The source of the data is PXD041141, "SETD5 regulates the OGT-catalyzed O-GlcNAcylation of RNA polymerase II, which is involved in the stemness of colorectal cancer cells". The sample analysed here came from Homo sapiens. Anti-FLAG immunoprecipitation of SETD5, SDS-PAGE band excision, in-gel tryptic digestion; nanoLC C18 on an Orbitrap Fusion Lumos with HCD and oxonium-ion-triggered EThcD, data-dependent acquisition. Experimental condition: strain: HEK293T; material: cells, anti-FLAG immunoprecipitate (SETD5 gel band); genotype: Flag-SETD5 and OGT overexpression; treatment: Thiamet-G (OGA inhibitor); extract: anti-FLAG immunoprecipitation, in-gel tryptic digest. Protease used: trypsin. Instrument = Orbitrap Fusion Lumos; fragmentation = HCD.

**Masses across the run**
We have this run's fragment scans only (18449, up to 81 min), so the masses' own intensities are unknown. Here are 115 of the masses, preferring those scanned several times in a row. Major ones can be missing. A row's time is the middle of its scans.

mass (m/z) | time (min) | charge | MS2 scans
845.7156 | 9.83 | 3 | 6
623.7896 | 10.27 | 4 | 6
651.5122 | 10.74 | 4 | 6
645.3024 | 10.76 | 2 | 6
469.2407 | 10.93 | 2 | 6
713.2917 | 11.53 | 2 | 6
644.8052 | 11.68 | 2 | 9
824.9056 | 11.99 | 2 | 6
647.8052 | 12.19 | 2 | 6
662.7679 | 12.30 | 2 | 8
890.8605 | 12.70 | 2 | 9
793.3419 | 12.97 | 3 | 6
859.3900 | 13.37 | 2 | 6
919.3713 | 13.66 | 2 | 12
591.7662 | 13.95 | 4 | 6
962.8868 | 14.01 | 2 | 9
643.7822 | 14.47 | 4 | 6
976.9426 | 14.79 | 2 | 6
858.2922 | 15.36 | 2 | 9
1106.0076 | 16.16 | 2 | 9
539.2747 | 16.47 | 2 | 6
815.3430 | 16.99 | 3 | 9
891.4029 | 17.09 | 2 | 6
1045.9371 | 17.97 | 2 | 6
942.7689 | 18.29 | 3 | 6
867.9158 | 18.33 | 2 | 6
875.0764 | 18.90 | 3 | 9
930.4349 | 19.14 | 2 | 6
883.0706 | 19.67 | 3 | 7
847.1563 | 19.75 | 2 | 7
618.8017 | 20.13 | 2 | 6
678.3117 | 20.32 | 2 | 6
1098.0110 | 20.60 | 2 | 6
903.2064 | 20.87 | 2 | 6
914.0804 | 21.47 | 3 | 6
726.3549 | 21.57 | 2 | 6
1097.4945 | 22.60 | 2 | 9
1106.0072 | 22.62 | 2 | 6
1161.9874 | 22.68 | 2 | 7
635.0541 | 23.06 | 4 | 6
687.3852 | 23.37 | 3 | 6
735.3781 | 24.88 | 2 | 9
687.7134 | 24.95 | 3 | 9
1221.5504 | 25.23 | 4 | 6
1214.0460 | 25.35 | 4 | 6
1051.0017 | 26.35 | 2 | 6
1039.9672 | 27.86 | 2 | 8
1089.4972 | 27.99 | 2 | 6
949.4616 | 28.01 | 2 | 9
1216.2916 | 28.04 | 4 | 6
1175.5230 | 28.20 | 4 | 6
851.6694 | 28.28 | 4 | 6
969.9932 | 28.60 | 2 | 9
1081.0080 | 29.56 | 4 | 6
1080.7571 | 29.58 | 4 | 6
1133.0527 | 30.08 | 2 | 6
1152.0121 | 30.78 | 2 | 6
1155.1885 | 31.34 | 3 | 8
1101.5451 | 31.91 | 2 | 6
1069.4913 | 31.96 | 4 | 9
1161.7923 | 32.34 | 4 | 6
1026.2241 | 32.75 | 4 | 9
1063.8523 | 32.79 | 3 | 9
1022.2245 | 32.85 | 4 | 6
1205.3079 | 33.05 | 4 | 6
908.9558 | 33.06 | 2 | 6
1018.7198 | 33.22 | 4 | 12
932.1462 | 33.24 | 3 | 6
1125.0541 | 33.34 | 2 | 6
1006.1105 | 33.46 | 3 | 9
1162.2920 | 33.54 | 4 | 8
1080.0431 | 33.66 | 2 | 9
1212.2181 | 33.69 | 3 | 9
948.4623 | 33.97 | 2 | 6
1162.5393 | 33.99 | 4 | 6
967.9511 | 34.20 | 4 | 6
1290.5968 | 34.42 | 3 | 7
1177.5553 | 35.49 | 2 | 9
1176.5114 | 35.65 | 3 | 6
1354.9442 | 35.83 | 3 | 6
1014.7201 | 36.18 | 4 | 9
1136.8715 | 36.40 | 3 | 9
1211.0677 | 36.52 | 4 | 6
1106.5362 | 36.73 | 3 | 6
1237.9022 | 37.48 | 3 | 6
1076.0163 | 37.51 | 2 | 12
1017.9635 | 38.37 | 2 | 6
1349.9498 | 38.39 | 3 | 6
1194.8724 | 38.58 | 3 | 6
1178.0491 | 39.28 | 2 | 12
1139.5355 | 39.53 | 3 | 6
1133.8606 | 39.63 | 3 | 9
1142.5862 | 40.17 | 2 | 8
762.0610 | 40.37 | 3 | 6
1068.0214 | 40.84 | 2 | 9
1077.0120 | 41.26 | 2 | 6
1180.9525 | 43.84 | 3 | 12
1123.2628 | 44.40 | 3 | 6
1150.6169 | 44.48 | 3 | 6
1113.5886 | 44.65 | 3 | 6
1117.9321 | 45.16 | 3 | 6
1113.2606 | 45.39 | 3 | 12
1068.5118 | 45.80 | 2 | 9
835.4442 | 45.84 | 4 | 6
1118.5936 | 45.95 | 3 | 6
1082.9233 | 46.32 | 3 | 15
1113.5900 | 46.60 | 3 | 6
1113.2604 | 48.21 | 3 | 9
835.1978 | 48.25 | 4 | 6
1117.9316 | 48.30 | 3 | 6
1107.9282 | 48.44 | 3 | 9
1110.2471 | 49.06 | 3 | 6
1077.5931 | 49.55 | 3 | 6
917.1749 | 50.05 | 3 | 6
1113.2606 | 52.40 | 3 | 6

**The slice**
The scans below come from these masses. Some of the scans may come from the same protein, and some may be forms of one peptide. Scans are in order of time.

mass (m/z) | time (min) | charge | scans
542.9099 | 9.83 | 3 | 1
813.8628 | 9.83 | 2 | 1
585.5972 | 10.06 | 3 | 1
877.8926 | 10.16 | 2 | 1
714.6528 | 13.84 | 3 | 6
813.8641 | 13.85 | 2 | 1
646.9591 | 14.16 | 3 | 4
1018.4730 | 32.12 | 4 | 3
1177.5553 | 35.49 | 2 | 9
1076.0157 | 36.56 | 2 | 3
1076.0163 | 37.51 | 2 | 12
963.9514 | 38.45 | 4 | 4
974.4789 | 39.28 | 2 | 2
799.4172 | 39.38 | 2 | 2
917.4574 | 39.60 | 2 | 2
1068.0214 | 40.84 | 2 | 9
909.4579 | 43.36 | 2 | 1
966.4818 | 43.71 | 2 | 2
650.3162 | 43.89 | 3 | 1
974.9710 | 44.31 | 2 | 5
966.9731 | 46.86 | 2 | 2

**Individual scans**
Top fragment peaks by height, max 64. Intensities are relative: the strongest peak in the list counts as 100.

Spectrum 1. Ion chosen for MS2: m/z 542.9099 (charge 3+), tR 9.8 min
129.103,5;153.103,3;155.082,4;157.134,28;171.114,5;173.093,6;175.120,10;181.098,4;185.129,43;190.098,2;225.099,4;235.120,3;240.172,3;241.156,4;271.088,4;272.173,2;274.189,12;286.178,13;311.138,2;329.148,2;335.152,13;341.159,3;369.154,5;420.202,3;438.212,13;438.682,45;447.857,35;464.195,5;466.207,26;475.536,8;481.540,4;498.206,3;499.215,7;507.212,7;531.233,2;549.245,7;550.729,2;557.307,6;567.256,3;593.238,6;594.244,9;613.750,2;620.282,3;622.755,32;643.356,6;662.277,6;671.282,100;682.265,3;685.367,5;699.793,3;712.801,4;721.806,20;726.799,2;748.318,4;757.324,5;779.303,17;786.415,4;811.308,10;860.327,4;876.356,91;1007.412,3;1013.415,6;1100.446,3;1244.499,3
First choice: LATPGSSHPGEEEC(cam)R, probability 0.99
Annotation: y12 2+ = 671.282, y7 = 876.356, y7 2+ = 438.682, b2 = 185.129, y12 3+ = 447.857, y11 2+ = 622.755, a2 = 157.134, internal PGSSH = 466.207, y13 2+ = 721.806, y6 = 779.303, y2 = 335.152, b3 = 286.178, y1 = 175.120, y10 2+ = 594.244, y8 2+ = 507.212, y4 = 593.238, y8 = 1013.415, internal AT = 173.093, y12-H2O 2+ = 662.277, internal GSSH = 369.154, y3 = 464.195, y14 2+ = 757.324, y14-H2O 2+ = 748.318, y13 3+ = 481.540, y13-H2O 2+ = 712.801, internal SH = 225.099, internal PG = 155.082, y11 = 1244.499, internal HP = 235.120, y8-H2O 2+ = 498.206, y9 = 1100.446, y9 2+ = 550.729, y11-H2O 2+ = 613.750, internal PGSS = 329.148

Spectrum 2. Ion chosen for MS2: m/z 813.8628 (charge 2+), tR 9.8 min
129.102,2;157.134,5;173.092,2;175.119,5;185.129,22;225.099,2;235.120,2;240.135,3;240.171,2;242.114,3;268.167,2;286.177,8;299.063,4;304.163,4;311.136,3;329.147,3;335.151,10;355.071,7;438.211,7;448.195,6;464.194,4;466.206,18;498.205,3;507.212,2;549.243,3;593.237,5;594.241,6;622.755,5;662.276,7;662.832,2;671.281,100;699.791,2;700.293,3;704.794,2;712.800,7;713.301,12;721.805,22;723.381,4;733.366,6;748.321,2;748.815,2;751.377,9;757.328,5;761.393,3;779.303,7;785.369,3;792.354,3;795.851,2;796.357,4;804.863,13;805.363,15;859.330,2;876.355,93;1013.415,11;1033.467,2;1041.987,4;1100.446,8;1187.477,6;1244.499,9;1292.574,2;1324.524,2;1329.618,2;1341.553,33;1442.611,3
The same neutral mass as scan 1, in a different charge state and at about the same time. Recurring here: scan 1's y8 2+, y9, y10 2+, y11, y11 2+, y12 2+, y13 2+ and y14 2+.
First choice: LATPGSSHPGEEEC(cam)R, probability 0.99
Annotation: y12 2+ = 671.281, y7 = 876.355, y12 = 1341.553, y13 2+ = 721.805, b2 = 185.129, internal PGSSH = 466.206, precursor-H2O 2+ 13C = 805.363, precursor-H2O 2+ = 804.863, y13-H2O 2+ 13C = 713.301, y8 = 1013.415, y2 = 335.151, y11 = 1244.499, b8 = 751.377, y9 = 1100.446, b3 = 286.177, y13-H2O 2+ = 712.800, y6 = 779.303, y12-H2O 2+ = 662.276, b8-H2O = 733.366, y10 = 1187.477, y10 2+ = 594.241, a2 = 157.134, y1 = 175.119, y4 = 593.237, y14 2+ = 757.328, y11 2+ = 622.755, y3 = 464.194, a8 = 723.381, y8-H2O 2+ = 498.205, internal PGS = 242.114, internal PGSS = 329.147, y13 = 1442.611, internal AT = 173.092, b3-H2O = 268.167, y14-NH3 2+ = 748.815, b13 = 1292.574, internal HP = 235.120, y12-NH3 = 1324.524, y8 2+ = 507.212, y14-H2O 2+ = 748.321, y7-NH3 = 859.330, internal SH = 225.099

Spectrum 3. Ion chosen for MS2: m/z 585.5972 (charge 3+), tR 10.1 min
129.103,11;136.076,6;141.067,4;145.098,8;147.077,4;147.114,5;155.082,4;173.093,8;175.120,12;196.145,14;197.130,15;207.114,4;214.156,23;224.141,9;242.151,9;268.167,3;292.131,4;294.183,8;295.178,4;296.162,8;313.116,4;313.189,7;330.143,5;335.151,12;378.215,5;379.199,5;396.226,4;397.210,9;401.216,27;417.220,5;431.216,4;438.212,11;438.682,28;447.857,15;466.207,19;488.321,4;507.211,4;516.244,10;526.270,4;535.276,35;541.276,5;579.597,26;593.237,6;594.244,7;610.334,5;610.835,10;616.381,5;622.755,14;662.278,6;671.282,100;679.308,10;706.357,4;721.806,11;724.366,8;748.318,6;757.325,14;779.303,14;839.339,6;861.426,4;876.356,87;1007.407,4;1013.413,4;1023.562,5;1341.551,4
Against scan 2, this peptide measures about 128.06 Da heavier. Recurring here: that scan's y8, y8 2+, y10 2+, y11 2+, y12, y12 2+, y13 2+ and y14 2+. Shifted by that mass: that scan's b2 to 313.189 (b3 here).
First choice: QLATPGSSHPGEEEC(cam)R, probability 0.99
Annotation: y12 2+ = 671.282, y7 = 876.356, y7 2+ = 438.682, precursor-H2O 3+ = 579.597, a2 = 214.156, internal PGSSH = 466.207, y6 = 779.303, y14 2+ = 757.325, y11 2+ = 622.755, y2 = 335.151, y1 = 175.120, y13 2+ = 721.806, b2-H2O = 224.141, b2 = 242.151, b4-NH3 = 397.210, b3-NH3 = 296.162, b8-H2O = 724.366, internal AT = 173.093, internal AT-CO = 145.098, y10 2+ = 594.244, b3 = 313.189, y12-H2O 2+ = 662.278, y14-H2O 2+ = 748.318, y4 = 593.237, b9-H2O 2+ = 431.216, y8 2+ = 507.211, b3-H2O = 295.178, b9-H2O = 861.426, y8 = 1013.413, internal PG = 155.082, b4-H2O = 396.226, y12 = 1341.551

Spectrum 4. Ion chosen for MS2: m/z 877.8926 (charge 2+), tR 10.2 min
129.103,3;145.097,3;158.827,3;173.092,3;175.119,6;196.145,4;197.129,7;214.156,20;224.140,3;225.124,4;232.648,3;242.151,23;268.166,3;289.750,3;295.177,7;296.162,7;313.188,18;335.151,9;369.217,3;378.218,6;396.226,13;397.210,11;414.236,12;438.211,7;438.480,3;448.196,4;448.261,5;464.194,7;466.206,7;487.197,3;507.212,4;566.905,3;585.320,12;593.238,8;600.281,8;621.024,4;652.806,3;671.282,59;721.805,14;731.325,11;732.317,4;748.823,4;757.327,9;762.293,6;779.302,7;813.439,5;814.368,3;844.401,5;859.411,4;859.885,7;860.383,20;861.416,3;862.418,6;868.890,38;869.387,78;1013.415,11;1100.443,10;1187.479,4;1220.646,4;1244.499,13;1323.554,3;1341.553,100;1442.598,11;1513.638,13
The same neutral mass as scan 3, at another charge and at about the same time. The peaks in common include scan 3's y4, y6, y8, y8 2+, y12, y12 2+, y13 2+ and y14 2+.
First choice: QLATPGSSHPGEEEC(cam)R, probability 0.99
Annotation: y12 = 1341.553, precursor-NH3 2+ = 869.387, y12 2+ = 671.282, precursor-H2O 2+ = 868.890, b2 = 242.151, a2 = 214.156, b3 = 313.188, y13 2+ = 721.805, y11 = 1244.499, y14 = 1513.638, b4-H2O = 396.226, b4 = 414.236, y13 = 1442.598, b4-NH3 = 397.210, y8 = 1013.415, y9 = 1100.443, y2 = 335.151, y14 2+ = 757.327, y4 = 593.238, y6 = 779.302, b3-H2O = 295.177, internal PGSSH = 466.206, y3 = 464.194, b3-NH3 = 296.162, y1 = 175.119, y10 = 1187.479, y8 2+ = 507.212, b2-NH3 = 225.124, internal AT-CO = 145.097, y12-H2O = 1323.554, b9-H2O = 861.416, b2-H2O = 224.140, internal AT = 173.092

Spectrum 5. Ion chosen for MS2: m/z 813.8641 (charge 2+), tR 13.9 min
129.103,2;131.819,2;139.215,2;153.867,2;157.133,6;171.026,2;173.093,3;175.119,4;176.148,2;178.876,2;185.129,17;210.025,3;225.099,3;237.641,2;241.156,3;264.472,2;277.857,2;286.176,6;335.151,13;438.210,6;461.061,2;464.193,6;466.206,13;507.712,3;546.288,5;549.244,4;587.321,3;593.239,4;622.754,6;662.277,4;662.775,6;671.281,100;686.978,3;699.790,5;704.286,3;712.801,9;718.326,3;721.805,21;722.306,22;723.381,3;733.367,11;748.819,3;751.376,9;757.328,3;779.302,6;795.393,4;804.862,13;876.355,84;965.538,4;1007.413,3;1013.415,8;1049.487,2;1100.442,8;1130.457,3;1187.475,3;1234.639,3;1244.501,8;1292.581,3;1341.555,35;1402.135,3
The same precursor as scan 2, but 4 min later. Recurring here: that scan's y9, y10, y11, y11 2+, y12, y12 2+, y13 2+ and y14 2+.
First choice: LATPGSSHPGEEEC(cam)R, probability 0.99
Annotation: y12 2+ = 671.281, y7 = 876.355, y12 = 1341.555, y13 2+ 13C = 722.306, y13 2+ = 721.805, b2 = 185.129, internal PGSSH = 466.206, precursor-H2O 2+ = 804.862, y2 = 335.151, b8-H2O = 733.367, y13-H2O 2+ = 712.801, b8 = 751.376, y8 = 1013.415, y11 = 1244.501, y9 = 1100.442, y12-H2O 2+ 13C = 662.775, b3 = 286.176, y3 = 464.193, y11 2+ = 622.754, a2 = 157.133, y6 = 779.302, y12-H2O 2+ = 662.277, y1 = 175.119, y4 = 593.239, y10 = 1187.475, b13 = 1292.581, internal SH = 225.099, a8 = 723.381, internal AT = 173.093, y14 2+ = 757.328

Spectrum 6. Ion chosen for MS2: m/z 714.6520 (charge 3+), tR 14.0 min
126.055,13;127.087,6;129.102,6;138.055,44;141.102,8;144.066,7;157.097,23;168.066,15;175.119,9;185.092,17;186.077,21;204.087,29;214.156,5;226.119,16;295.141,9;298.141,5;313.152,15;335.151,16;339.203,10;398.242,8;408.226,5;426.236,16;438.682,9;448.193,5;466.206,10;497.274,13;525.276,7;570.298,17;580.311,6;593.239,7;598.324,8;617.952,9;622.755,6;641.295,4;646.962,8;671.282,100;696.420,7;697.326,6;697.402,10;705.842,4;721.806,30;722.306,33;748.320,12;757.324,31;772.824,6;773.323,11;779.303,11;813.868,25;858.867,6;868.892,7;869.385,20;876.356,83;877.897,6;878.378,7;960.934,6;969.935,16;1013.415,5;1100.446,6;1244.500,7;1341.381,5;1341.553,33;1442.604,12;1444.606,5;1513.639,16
First choice: SPQLATPGSSHPGEEEC(cam)R and O-linked sugar of composition HexNAc1 (+203.079 Da), position not fixed by the fragments, probability 0.90
Annotation: y12 2+ = 671.282, y7 = 876.356, ox HexNAc fragment = 138.055, y12 = 1341.553, y13 2+ 13C = 722.306, y14 2+ = 757.324, y13 2+ = 721.806, ox HexNAc = 204.087, y15 2+ = 813.868, a2 = 157.097, ox HexNAc-H2O = 186.077, y16-NH3 2+ = 869.385, b2 = 185.092, b4 = 426.236, Y0 2+ = 969.935, y2 = 335.151, internal PQ = 226.119, y14 = 1513.639, ox HexNAc-2H2O = 168.066, b3 = 313.152, b5 = 497.274, y13 = 1442.604, y14-H2O 2+ = 748.320, y6 = 779.303, internal PQL = 339.203, internal PGSSH = 466.206, y1 = 175.119, b3-H2O = 295.141, y7 2+ = 438.682, y17 3+ = 617.952, Y0 3+ = 646.962, b6 = 598.324, a4 = 398.242, y11 = 1244.500, y4 = 593.239, ox HexNAc fragment = 144.066, y16-H2O 2+ = 868.892, y9 = 1100.446, y11 2+ = 622.755, b6-H2O = 580.311, y16 2+ = 877.897, y8 = 1013.415, b4-H2O = 408.226

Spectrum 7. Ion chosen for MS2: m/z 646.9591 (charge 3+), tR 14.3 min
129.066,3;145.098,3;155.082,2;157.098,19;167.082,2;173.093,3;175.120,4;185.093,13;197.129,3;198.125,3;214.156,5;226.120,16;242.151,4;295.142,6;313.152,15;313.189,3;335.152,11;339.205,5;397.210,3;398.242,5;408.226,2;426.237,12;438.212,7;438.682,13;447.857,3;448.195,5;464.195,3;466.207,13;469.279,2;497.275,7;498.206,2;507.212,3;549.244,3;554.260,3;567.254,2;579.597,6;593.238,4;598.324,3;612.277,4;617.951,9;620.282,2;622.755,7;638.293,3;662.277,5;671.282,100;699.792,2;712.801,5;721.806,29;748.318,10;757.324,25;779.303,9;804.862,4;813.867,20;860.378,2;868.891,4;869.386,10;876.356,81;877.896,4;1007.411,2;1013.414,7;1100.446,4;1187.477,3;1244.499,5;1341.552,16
Relative to scan 4, this peptide measures about 184.08 Da heavier. The peaks in common include scan 4's y8 2+, y9, y10, y11, y12, y12 2+, y13 2+ and y14 2+. Moved by the same mass: that scan's b2 to 426.237 (b4 here), b3 to 497.275 (b5 here), b4 to 598.324 (b6 here).
First choice: SPQLATPGSSHPGEEEC(cam)R, probability 0.99
Annotation: y12 2+ = 671.282, y7 = 876.356, y13 2+ = 721.806, y14 2+ = 757.324, y15 2+ = 813.867, a2 = 157.098, internal PQ = 226.120, y12 = 1341.552, b3 = 313.152, b2 = 185.093, y7 2+ = 438.682, internal PGSSH = 466.207, b4 = 426.237, y2 = 335.152, y16-NH3 2+ = 869.386, y14-H2O 2+ = 748.318, y6 = 779.303, y17 3+ = 617.951, y8 = 1013.414, y11 2+ = 622.755, b5 = 497.275, b3-H2O = 295.142, y13-H2O 2+ = 712.801, internal QL-CO = 214.156, internal PQL = 339.205, a4 = 398.242, y12-H2O 2+ = 662.277, y11 = 1244.499, y16 2+ = 877.896, y9 = 1100.446, y4 = 593.238, internal QL = 242.151, y1 = 175.120, y16-H2O 2+ = 868.891, y15-H2O 2+ = 804.862, y8 2+ = 507.212, y3 = 464.195, internal AT-CO = 145.098, internal PQ-CO = 198.125, b6 = 598.324, y10 = 1187.477, internal QLA = 313.189, internal AT = 173.093, b2-H2O = 167.082, b4-H2O = 408.226, y8-H2O 2+ = 498.206, internal PG = 155.082, a5 = 469.279

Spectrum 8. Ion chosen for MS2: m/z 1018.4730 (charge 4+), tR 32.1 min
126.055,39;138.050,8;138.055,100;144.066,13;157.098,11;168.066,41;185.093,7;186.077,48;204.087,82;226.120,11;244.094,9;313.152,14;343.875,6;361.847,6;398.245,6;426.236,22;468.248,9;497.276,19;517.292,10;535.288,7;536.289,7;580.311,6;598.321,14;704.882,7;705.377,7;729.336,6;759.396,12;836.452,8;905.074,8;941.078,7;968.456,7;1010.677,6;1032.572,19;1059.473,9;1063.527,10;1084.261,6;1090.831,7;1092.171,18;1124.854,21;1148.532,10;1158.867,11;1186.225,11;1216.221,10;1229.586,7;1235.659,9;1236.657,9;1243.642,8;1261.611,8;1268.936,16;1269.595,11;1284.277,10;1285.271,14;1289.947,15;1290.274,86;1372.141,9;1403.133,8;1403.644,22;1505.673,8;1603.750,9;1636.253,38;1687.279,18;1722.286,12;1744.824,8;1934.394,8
First choice: none found

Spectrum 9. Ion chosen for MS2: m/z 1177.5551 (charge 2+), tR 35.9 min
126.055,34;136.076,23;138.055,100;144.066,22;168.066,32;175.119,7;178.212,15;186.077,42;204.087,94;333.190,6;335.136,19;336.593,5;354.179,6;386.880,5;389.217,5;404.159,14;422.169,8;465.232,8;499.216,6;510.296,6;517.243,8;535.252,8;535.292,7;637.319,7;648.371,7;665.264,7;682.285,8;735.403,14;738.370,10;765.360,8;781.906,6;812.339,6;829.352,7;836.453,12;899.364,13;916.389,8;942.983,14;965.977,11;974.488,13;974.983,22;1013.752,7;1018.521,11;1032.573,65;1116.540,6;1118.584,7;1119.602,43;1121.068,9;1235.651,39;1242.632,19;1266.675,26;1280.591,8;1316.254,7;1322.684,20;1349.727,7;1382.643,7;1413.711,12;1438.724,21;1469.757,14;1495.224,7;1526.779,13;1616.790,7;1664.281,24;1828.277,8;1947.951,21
First choice: NGYSLM(ox)FSPVTSLTTASR with O-linked sugar of composition HexNAc2 (+406.159 Da) (unlocalised), probability 0.90
Annotation: ox HexNAc fragment = 138.055, ox HexNAc = 204.087, y10 = 1032.573, y11 = 1119.602, ox HexNAc-H2O = 186.077, ox HexNAc-2H2O = 168.066, y12 = 1266.675, imm(Y) = 136.076, Y0 2+ 13C = 974.983, ox HexNAc fragment = 144.066, Y0 = 1947.951, b3 = 335.136, b4-H2O = 404.159, y7 = 735.403, y14 = 1526.779, b8-NH3 = 899.364, Y0 2+ = 974.488, y8 = 836.453, y13 = 1413.711, b8 = 916.389, b5-H2O = 517.243, b7-CH4SO = 765.360, b5 = 535.252, b6 = 682.285, b4 = 422.169, y1 = 175.119, b7 = 829.352, y5 = 535.292, y6 = 648.371, b6-NH3 = 665.264, b7-NH3 = 812.339, y3 = 333.190

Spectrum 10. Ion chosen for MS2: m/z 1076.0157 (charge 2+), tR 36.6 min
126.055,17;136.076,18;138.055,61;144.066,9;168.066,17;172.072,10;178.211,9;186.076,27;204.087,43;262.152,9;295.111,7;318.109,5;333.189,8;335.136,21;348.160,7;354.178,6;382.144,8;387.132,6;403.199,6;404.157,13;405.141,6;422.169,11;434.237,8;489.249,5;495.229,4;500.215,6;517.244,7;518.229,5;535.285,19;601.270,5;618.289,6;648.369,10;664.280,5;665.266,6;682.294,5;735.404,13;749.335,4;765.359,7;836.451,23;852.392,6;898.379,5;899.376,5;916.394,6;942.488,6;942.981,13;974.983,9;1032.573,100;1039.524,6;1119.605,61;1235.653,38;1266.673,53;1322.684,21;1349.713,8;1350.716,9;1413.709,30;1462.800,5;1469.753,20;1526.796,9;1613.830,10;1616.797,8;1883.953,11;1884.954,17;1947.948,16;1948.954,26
First choice: NGYSLM(ox)FSPVTSLTTASR, carrying O-linked sugar of composition HexNAc1 (+203.079 Da) at an undetermined site, probability 0.90
Annotation: y10 = 1032.573, ox HexNAc fragment = 138.055, y11 = 1119.605, y12 = 1266.673, ox HexNAc = 204.087, y13 = 1413.709, ox HexNAc-H2O = 186.076, Y0 13C = 1948.954, y8 = 836.451, b3 = 335.136, y5 = 535.285, imm(Y) = 136.076, ox HexNAc-2H2O = 168.066, Y0 = 1947.948, b4-H2O = 404.157, y7 = 735.404, b4 = 422.169, y15 = 1613.830, y6 = 648.369, b2 = 172.072, ox HexNAc fragment = 144.066, y13-CH4SO 13C = 1350.716, y14 = 1526.796, y2 = 262.152, y4 = 434.237, y13-CH4SO = 1349.713, y3 = 333.189, internal M(ox)FS = 382.144, b7-CH4SO = 765.359, internal M(ox)F = 295.111, internal SLM(ox) = 348.160, b5-H2O = 517.244, b8 = 916.394, b6-NH3 = 665.266, b8-CH4SO = 852.392, b6-CH4SO = 618.289, b4-NH3 = 405.141, b3-NH3 = 318.109, y14-CH4SO = 1462.800, b5-NH3 = 518.229, b6-H2O = 664.280, b6 = 682.294, b8-H2O = 898.379, internal SLM(ox)F = 495.229

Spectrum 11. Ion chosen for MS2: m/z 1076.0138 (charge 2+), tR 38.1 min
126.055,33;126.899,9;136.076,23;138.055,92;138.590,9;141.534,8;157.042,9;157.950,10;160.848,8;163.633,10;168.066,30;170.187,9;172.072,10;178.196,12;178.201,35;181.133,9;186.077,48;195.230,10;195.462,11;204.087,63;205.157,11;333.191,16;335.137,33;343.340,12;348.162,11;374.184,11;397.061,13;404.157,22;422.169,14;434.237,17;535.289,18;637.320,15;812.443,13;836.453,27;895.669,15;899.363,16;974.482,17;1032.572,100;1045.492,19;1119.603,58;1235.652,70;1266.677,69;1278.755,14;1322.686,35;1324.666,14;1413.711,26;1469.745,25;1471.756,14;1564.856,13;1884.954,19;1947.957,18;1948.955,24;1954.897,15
First choice: NGYSLM(ox)FSPVTSLTTASR and O-linked sugar of composition HexNAc1 (+203.079 Da), position not fixed by the fragments, probability 0.90
Annotation: y10 = 1032.572, ox HexNAc fragment = 138.055, y12 = 1266.677, ox HexNAc = 204.087, y11 = 1119.603, ox HexNAc-H2O = 186.077, b3 = 335.137, ox HexNAc-2H2O = 168.066, y8 = 836.453, y13 = 1413.711, Y0 13C = 1948.955, imm(Y) = 136.076, b4-H2O = 404.157, Y0 = 1947.957, y5 = 535.289, Y0 2+ = 974.482, y4 = 434.237, y3 = 333.191, b8-NH3 = 899.363, b4 = 422.169, internal SLM(ox) = 348.162, b2 = 172.072

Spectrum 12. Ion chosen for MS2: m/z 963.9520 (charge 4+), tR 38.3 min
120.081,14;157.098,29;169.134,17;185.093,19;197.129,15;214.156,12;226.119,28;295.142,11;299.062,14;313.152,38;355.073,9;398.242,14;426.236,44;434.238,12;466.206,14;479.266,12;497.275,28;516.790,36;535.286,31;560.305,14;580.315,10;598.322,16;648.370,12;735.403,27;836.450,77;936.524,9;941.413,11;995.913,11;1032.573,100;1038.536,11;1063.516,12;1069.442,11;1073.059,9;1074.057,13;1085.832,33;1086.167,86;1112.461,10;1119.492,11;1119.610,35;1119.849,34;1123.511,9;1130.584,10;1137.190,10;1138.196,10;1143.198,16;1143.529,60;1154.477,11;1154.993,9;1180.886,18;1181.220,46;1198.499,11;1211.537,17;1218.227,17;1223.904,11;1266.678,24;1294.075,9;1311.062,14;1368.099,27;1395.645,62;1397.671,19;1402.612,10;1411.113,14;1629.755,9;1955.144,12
Compared with scan 7, this peptide measures about 1913.92 Da heavier. Shared peaks include that scan's b2, b3, b4, b5 and b6. Shifted by that mass, divided by the ion's charge: scan 7's y7 2+ to 1395.645 (y25 2+ here).
First choice: SPQLATPGSSHPGEEEC(cam)RN(deam)GYSLMFSPVTSLTTASR, probability 0.75
Annotation: y10 = 1032.573, y30 3+ 13C = 1086.167, y8 = 836.450, y25 2+ = 1395.645, y32 3+ 13C = 1143.529, y33 3+ 13C = 1181.220, b4 = 426.236, b3 = 313.152, y10 2+ = 516.790, y11 = 1119.610, y30 3+ = 1085.832, y5 = 535.286, a2 = 157.098, b5 = 497.275, internal PQ = 226.119, y7 = 735.403, y12 = 1266.678, b2 = 185.093, y33 3+ = 1180.886, internal PV-CO = 169.134, y32 3+ = 1143.198, b6 = 598.322, internal PV = 197.129, internal PGSSH = 466.206, imm(F) = 120.081, a4 = 398.242, y11 2+ = 560.305, b26 2+ = 1411.113, y6 = 648.370, y4 = 434.238, b11 = 1063.516, b5-H2O = 479.266, b3-H2O = 295.142, b26-NH3 2+ = 1402.612, b6-H2O = 580.315, b24 2+ = 1294.075

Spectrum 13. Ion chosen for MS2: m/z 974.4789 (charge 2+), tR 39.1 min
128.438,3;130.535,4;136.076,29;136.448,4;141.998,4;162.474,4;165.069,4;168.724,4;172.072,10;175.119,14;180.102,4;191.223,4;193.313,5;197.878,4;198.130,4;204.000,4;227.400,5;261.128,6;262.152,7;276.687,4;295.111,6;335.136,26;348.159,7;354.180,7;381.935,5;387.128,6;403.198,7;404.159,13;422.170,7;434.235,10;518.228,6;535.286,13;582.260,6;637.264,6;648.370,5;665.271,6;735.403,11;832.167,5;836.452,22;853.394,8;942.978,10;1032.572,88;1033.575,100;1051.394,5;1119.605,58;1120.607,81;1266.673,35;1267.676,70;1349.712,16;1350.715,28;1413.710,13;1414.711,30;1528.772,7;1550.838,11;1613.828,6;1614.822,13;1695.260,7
First choice: NGYSLM(ox)FSPVTSLTTASR, probability 0.99
Annotation: y10 13C = 1033.575, y10 = 1032.572, y11 13C = 1120.607, y11 = 1119.605, y12 = 1266.673, imm(Y) = 136.076, b3 = 335.136, y8 = 836.452, y13-CH4SO = 1349.712, y1 = 175.119, y13 = 1413.710, y5 = 535.286, b4-H2O = 404.159, y7 = 735.403, b2 = 172.072, y4 = 434.235, b4 = 422.170, internal SLM(ox) = 348.159, y2 = 262.152, internal M(ox)F = 295.111, y15 = 1613.828, internal LM(ox) = 261.128, b5-NH3 = 518.228, y6 = 648.370

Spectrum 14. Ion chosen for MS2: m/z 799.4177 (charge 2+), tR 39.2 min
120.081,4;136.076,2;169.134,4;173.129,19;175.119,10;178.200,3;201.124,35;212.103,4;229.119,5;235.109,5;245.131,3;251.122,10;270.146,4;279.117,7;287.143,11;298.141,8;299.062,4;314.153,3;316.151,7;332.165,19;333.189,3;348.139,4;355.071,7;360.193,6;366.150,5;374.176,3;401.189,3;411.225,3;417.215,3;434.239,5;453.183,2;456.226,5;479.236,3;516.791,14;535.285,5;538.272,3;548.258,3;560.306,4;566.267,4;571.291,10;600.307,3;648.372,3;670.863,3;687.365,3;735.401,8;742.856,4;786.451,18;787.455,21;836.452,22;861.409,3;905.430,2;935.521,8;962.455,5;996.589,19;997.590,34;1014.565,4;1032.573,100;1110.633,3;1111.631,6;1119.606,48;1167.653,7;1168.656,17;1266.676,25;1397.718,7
Against scan 13, this peptide measures about 350.12 Da lighter. Recurring here: that scan's y4, y5, y6, y7, y8, y10, y11 and y12.
First choice: SLMFSPVTSLTTASR, probability 0.99
Annotation: y10 = 1032.573, y11 = 1119.606, b2 = 201.124, y12 = 1266.676, y8 = 836.452, a2 = 173.129, b3 = 332.165, y10 2+ = 516.791, y1 = 175.119, internal MF-CO = 251.122, y7 = 735.401, y9 = 935.521, y13 = 1397.718, internal MF = 279.117, y5 = 535.285, y4 = 434.239, internal FS = 235.109, internal MFS = 366.150, y10-H2O = 1014.565, b5 = 566.267, imm(F) = 120.081, internal MFS-H2O = 348.139, y11 2+ = 560.306, y6 = 648.372, internal LM = 245.131, b5-H2O = 548.258, y3 = 333.189, a5 = 538.272, b3-H2O = 314.153, y4-NH3 = 417.215, b4 = 479.236

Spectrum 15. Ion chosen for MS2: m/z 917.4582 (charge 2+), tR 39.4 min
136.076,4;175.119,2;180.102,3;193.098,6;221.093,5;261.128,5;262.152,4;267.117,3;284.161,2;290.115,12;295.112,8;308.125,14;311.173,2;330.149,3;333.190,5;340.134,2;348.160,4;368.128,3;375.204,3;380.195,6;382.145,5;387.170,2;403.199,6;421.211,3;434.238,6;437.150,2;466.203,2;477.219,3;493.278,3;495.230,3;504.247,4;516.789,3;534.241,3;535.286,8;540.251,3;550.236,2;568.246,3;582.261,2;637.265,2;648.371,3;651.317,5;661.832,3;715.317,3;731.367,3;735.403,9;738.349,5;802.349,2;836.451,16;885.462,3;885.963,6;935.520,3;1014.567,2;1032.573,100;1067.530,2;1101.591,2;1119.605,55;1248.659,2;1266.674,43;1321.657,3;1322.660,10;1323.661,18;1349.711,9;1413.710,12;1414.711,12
Relative to scan 13, the neutral mass is about 114.04 Da lighter. Recurring here: that scan's y5, y6, y7, y8, y10, y11, y12 and y13. Moved by the same mass: scan 13's b3 to 221.093 (b2 here), b4 to 308.125 (b3 here).
First choice: GYSLM(ox)FSPVTSLTTASR, probability 0.99
Annotation: y10 = 1032.573, y11 = 1119.605, y12 = 1266.674, y8 = 836.451, b3 = 308.125, b3-H2O = 290.115, y13 = 1413.710, y13 13C = 1414.711, y13-CH4SO = 1349.711, y7 = 735.403, y5 = 535.286, internal M(ox)F = 295.112, b4-H2O = 403.199, precursor-CH4SO 2+ 13C = 885.963, a2 = 193.098, y4 = 434.238, b2 = 221.093, b7-CH4SO = 738.349, b6-CH4SO = 651.317, internal LM(ox) = 261.128, y3 = 333.190, internal M(ox)FS = 382.145, y2 = 262.152, internal SLM(ox) = 348.160, imm(Y) = 136.076, b5-CH4SO = 504.247, precursor-CH4SO 2+ = 885.462, y6 = 648.371, internal SLM(ox)-H2O = 330.149, b4 = 421.211, internal M(ox)F-CO = 267.117, y9 = 935.520, a5 = 540.251, b5 = 568.246, y10 2+ = 516.789, b6 = 715.317, internal SLM(ox)F = 495.230, b7 = 802.349, y1 = 175.119, b5-H2O = 550.236, y10-H2O = 1014.567, y11-H2O = 1101.591, internal SPV = 284.161, y12-H2O = 1248.659

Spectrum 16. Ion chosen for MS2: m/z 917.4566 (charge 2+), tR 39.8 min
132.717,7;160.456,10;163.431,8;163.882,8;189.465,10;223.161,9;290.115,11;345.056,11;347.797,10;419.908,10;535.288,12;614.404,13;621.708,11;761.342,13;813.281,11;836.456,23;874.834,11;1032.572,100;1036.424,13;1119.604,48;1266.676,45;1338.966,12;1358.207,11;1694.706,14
The same precursor as scan 15 and at about the same time. Shared peaks include scan 15's y5, y8, y10, y11 and y12.
First choice: GYSLM(ox)FSPVTSLTTASR, probability 0.90
Annotation: y10 = 1032.572, y11 = 1119.604, y12 = 1266.676, y8 = 836.456, y5 = 535.288, b3-H2O = 290.115

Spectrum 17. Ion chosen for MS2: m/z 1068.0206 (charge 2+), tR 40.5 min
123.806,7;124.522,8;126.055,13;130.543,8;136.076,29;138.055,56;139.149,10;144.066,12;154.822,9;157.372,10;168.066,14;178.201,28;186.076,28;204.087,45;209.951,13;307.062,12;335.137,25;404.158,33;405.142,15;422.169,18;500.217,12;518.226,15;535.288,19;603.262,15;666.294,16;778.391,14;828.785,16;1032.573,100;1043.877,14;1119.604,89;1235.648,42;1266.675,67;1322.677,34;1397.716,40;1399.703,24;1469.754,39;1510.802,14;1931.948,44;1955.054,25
First choice: NGYSLMFSPVTSLTTASR plus O-linked sugar of composition HexNAc1 (+203.079 Da), site not determined, probability 0.90
Annotation: y10 = 1032.573, y11 = 1119.604, y12 = 1266.675, ox HexNAc fragment = 138.055, ox HexNAc = 204.087, Y0 = 1931.948, y13 = 1397.716, b4-H2O = 404.158, imm(Y) = 136.076, ox HexNAc-H2O = 186.076, b3 = 335.137, y5 = 535.288, b4 = 422.169, b6 = 666.294, b4-NH3 = 405.142, b5-NH3 = 518.226, ox HexNAc-2H2O = 168.066, y14 = 1510.802, ox HexNAc fragment = 144.066

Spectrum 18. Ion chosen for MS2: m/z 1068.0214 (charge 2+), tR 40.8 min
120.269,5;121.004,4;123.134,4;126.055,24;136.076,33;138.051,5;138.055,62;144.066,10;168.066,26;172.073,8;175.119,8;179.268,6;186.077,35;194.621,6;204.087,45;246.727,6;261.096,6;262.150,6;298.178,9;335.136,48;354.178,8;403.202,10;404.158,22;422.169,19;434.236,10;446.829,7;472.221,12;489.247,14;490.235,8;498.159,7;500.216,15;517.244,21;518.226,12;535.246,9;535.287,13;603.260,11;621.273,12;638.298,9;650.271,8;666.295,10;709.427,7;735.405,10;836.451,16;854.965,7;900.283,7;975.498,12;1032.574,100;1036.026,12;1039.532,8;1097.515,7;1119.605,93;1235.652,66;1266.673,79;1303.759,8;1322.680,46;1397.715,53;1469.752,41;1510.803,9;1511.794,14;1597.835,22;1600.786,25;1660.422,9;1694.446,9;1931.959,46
First choice: NGYSLMFSPVTSLTTASR with O-linked sugar of composition HexNAc1 (+203.079 Da) (unlocalised), probability 0.90
Annotation: y10 = 1032.574, y11 = 1119.605, y12 = 1266.673, ox HexNAc fragment = 138.055, y13 = 1397.715, b3 = 335.136, Y0 = 1931.959, ox HexNAc = 204.087, ox HexNAc-H2O = 186.077, imm(Y) = 136.076, ox HexNAc-2H2O = 168.066, y15 = 1597.835, b4-H2O = 404.158, b5-H2O = 517.244, b4 = 422.169, y8 = 836.451, y14 13C = 1511.794, y5 = 535.287, b5-NH3 = 518.226, ox HexNAc fragment = 144.066, b6 = 666.295, y4 = 434.236, y7 = 735.405, y14 = 1510.803, internal PVT = 298.178, a6 = 638.298, b2 = 172.073, y1 = 175.119, y2 = 262.150

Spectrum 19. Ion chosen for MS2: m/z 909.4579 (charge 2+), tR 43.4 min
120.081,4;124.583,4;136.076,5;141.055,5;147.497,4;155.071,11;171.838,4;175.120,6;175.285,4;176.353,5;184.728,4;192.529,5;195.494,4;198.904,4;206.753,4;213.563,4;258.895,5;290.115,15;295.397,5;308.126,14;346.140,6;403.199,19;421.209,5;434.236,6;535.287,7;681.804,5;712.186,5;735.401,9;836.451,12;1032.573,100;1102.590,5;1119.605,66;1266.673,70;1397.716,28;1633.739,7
Relative to scan 16, this peptide measures about 16.00 Da lighter. Recurring here: scan 16's y5, y8, y10, y11 and y12.
First choice: GYSLMFSPVTSLTTASR, probability 0.99
Annotation: y10 = 1032.573, y12 = 1266.673, y11 = 1119.605, y13 = 1397.716, b4-H2O = 403.199, b3-H2O = 290.115, b3 = 308.126, y8 = 836.451, y7 = 735.401, y5 = 535.287, y1 = 175.120, y4 = 434.236, b4 = 421.209, imm(Y) = 136.076, imm(F) = 120.081

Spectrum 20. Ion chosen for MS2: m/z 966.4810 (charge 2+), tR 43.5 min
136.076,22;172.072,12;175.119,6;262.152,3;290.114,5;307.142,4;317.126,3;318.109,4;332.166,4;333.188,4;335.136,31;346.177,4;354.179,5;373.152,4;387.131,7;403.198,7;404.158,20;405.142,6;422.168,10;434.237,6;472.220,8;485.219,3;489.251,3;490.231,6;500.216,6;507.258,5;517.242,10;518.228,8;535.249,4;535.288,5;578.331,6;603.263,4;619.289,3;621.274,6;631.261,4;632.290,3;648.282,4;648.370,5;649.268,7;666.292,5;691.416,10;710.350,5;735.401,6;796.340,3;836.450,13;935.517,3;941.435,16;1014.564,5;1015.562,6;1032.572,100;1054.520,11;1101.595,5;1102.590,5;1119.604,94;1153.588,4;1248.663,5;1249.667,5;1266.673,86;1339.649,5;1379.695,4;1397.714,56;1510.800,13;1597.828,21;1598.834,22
Compared with scan 13, this peptide measures about 16.00 Da lighter. Recurring here: that scan's y4, y5, y6, y7, y8, y10, y11 and y12. Shifted by that mass: that scan's y13 to 1397.714, y15 to 1597.828.
First choice: NGYSLMFSPVTSLTTASR, probability 0.99
Annotation: y10 = 1032.572, y11 = 1119.604, y12 = 1266.673, y13 = 1397.714, b3 = 335.136, imm(Y) = 136.076, y15 13C = 1598.834, y15 = 1597.828, b4-H2O = 404.158, y8 = 836.450, y14 = 1510.800, b2 = 172.072, b5-H2O = 517.242, b4 = 422.168, b5-NH3 = 518.228, b6-NH3 = 649.268, y1 = 175.119, y10-H2O 13C = 1015.562, y7 = 735.401, b4-NH3 = 405.142, y4 = 434.237, a5 = 507.258, y10-H2O = 1014.564, y12-H2O 13C = 1249.667, y6 = 648.370, y11-H2O 13C = 1102.590, b6 = 666.292, y5 = 535.288, y11-H2O = 1101.595, y12-H2O = 1248.663, y3 = 333.188, b3-NH3 = 318.109, b5 = 535.249, internal SLM = 332.166, a3 = 307.142, b6-H2O = 648.282, y13-H2O = 1379.695, y2 = 262.152, y9 = 935.517, b3-H2O = 317.126, b7-NH3 = 796.340
Likely interfering peptide: LHDLVLPLVM(ox)GVQQGEVLGSSPYTSSR, charge 3, m/z 966.84; its peaks: b5 = 578.331, b6 = 691.416, y6 = 710.350, y9 = 941.435, y10 = 1054.520, y11 = 1153.588, y13 = 1339.649

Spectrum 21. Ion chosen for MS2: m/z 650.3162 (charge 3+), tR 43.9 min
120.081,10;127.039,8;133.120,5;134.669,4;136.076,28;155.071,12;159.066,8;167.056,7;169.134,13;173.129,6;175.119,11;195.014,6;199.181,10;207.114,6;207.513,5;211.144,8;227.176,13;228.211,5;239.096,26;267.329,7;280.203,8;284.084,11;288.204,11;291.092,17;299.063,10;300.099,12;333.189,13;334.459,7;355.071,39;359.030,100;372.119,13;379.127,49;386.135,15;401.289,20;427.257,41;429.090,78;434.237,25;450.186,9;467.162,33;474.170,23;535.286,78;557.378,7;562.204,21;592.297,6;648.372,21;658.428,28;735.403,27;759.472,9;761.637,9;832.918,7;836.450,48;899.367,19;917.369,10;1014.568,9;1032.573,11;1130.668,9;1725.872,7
Compared with scan 13, the neutral mass is about 0.98 Da heavier. The peaks in common include scan 13's y1, y4, y5, y6, y7, y8 and y10.
First choice: N(deam)GYSLM(ox)FSPVTSLTTASR, probability 0.90
Annotation: y5 = 535.286, y8 = 836.450, imm(Y) = 136.076, y7 = 735.403, y4 = 434.237, y6 = 648.372, b8-H2O = 899.367, y3 = 333.189, y1 = 175.119, y10 = 1032.573, imm(F) = 120.081, b8 = 917.369, y10-H2O = 1014.568

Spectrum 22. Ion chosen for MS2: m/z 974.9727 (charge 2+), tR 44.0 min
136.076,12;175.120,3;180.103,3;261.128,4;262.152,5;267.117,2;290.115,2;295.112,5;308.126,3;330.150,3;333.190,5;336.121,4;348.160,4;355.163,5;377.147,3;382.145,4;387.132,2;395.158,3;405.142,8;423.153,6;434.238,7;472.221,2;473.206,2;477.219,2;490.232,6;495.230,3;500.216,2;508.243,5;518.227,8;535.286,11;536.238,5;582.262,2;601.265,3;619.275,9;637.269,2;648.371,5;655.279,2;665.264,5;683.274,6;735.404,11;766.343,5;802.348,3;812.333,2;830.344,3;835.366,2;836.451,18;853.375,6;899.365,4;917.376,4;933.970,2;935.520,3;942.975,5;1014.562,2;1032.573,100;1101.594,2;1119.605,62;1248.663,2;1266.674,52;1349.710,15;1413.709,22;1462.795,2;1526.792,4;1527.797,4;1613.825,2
The same neutral mass as scan 21, at another charge and at about the same time. Recurring here: that scan's y1, y3, y4, y5, y6, y7, y8 and y10.
First choice: N(deam)GYSLM(ox)FSPVTSLTTASR, probability 0.99
Annotation: y10 = 1032.573, y11 = 1119.605, y12 = 1266.674, y13 = 1413.709, y8 = 836.451, y13-CH4SO = 1349.710, imm(Y) = 136.076, y5 = 535.286, y7 = 735.404, b6-CH4SO = 619.275, b4-H2O = 405.142, b5-H2O = 518.227, y4 = 434.238, b4 = 423.153, b6 = 683.274, b8-CH4SO = 853.375, b7-CH4SO = 766.343, y3 = 333.190, precursor-CH4SO 2+ = 942.975, b5 = 536.238, y2 = 262.152, internal M(ox)F = 295.112, b6-H2O = 665.264, a5 = 508.243, y6 = 648.371, internal SLM(ox) = 348.160, b8 = 917.376, b8-H2O = 899.365, internal LM(ox) = 261.128, internal M(ox)FS = 382.145, y14 13C = 1527.797, y14 = 1526.792, b3 = 336.121, internal SLM(ox)-H2O = 330.150, b7 = 830.344, a3 = 308.126, y9 = 935.520, y1 = 175.120, internal SLM(ox)F = 495.230, a4 = 395.158, a7 = 802.348, y12-H2O = 1248.663, a6 = 655.279, y14-CH4SO = 1462.795, y10-H2O = 1014.562, b7-H2O = 812.333, y11-H2O = 1101.594, internal M(ox)F-CO = 267.117, y15 = 1613.825

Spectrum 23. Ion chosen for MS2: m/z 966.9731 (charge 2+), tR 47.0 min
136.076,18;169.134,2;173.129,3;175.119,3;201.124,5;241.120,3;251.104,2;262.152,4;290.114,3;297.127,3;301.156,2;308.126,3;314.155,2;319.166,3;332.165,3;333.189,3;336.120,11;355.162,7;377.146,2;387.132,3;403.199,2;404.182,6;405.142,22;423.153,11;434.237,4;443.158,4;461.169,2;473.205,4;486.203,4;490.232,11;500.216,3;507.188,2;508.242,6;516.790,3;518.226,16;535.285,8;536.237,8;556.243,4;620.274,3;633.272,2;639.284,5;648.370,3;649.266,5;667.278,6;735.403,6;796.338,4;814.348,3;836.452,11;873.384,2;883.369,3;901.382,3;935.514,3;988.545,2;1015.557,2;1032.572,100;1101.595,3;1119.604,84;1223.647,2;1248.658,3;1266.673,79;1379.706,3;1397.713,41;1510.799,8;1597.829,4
Compared with scan 20, this peptide measures about 0.98 Da heavier. The peaks in common include that scan's y8, y9, y10, y11, y12, y13, y14 and y15. Moved by the same mass: that scan's b3 to 336.120, b4 to 423.153, b5 to 536.237, b6 to 667.278.
First choice: N(deam)GYSLMFSPVTSLTTASR, probability 0.99
Annotation: y10 = 1032.572, y11 = 1119.604, y12 = 1266.673, y13 = 1397.713, b4-H2O = 405.142, imm(Y) = 136.076, b5-H2O = 518.226, b4 = 423.153, y8 = 836.452, b3 = 336.120, b5 = 536.237, y5 = 535.285, y14 = 1510.799, y7 = 735.403, a5 = 508.242, b6 = 667.278, b6-H2O = 649.266, a6 = 639.284, internal SL = 201.124, y2 = 262.152, y15 = 1597.829, y4 = 434.237, b7-H2O = 796.338, y3 = 333.189, internal SLM = 332.165, y6 = 648.370, a3 = 308.126, y10 2+ = 516.790, b8 = 901.382, b7 = 814.348, y11-H2O = 1101.595, internal SL-CO = 173.129, b8-H2O = 883.369, y12-H2O = 1248.658, y1 = 175.119, y13-H2O = 1379.706, y9 = 935.514, internal SLM-H2O = 314.155, internal YS = 251.104, a8 = 873.384

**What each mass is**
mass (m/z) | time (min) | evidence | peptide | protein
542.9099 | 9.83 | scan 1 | LATPGSSHPGEEEC(cam)R | SETD5
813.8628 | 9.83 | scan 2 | LATPGSSHPGEEEC(cam)R | SETD5
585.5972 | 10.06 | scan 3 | QLATPGSSHPGEEEC(cam)R | SETD5
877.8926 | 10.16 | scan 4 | QLATPGSSHPGEEEC(cam)R | SETD5
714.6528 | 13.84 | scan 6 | SPQLATPGSSHPGEEEC(cam)R with O-linked sugar of composition HexNAc1 (+203.079 Da); the site is not settled | SETD5
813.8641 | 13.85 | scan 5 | LATPGSSHPGEEEC(cam)R | SETD5
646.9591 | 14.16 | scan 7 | SPQLATPGSSHPGEEEC(cam)R | SETD5
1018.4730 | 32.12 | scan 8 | not assigned | -
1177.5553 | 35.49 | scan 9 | NGYSLM(ox)FSPVTSLTTASR with O-linked sugar of composition HexNAc2 (+406.159 Da) (unlocalised) | SETD5
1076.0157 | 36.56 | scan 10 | NGYSLM(ox)FSPVTSLTTASR and O-linked sugar of composition HexNAc1 (+203.079 Da), position not fixed by the fragments | SETD5
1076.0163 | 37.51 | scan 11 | NGYSLM(ox)FSPVTSLTTASR with O-linked sugar of composition HexNAc1 (+203.079 Da); the site is not settled | SETD5
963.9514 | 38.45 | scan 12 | SPQLATPGSSHPGEEEC(cam)RN(deam)GYSLMFSPVTSLTTASR (uncertain) | SETD5, if the peptide is right
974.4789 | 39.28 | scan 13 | NGYSLM(ox)FSPVTSLTTASR | SETD5
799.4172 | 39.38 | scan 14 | SLMFSPVTSLTTASR | SETD5
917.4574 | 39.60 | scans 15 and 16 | GYSLM(ox)FSPVTSLTTASR | SETD5
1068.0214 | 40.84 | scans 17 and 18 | NGYSLMFSPVTSLTTASR plus O-linked sugar of composition HexNAc1 (+203.079 Da), site not determined | SETD5
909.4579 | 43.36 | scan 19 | GYSLMFSPVTSLTTASR | SETD5
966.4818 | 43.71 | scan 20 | NGYSLMFSPVTSLTTASR | SETD5
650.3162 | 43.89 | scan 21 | N(deam)GYSLM(ox)FSPVTSLTTASR | SETD5
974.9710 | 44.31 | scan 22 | N(deam)GYSLM(ox)FSPVTSLTTASR | SETD5
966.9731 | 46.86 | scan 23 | N(deam)GYSLMFSPVTSLTTASR | SETD5

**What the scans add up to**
- Scans 1, 2, 3, 4, 5, 6, 7, 9, 10, 11, 13, 14, 15, 16, 17, 18, 19, 20, 21, 22 and 23: 6 peptides of Histone-lysine N-methyltransferase SETD5 (SETD5, Q9C0A6). These scans cover residues 865-900 of its 1442 residues. Scan 12 may belong here too.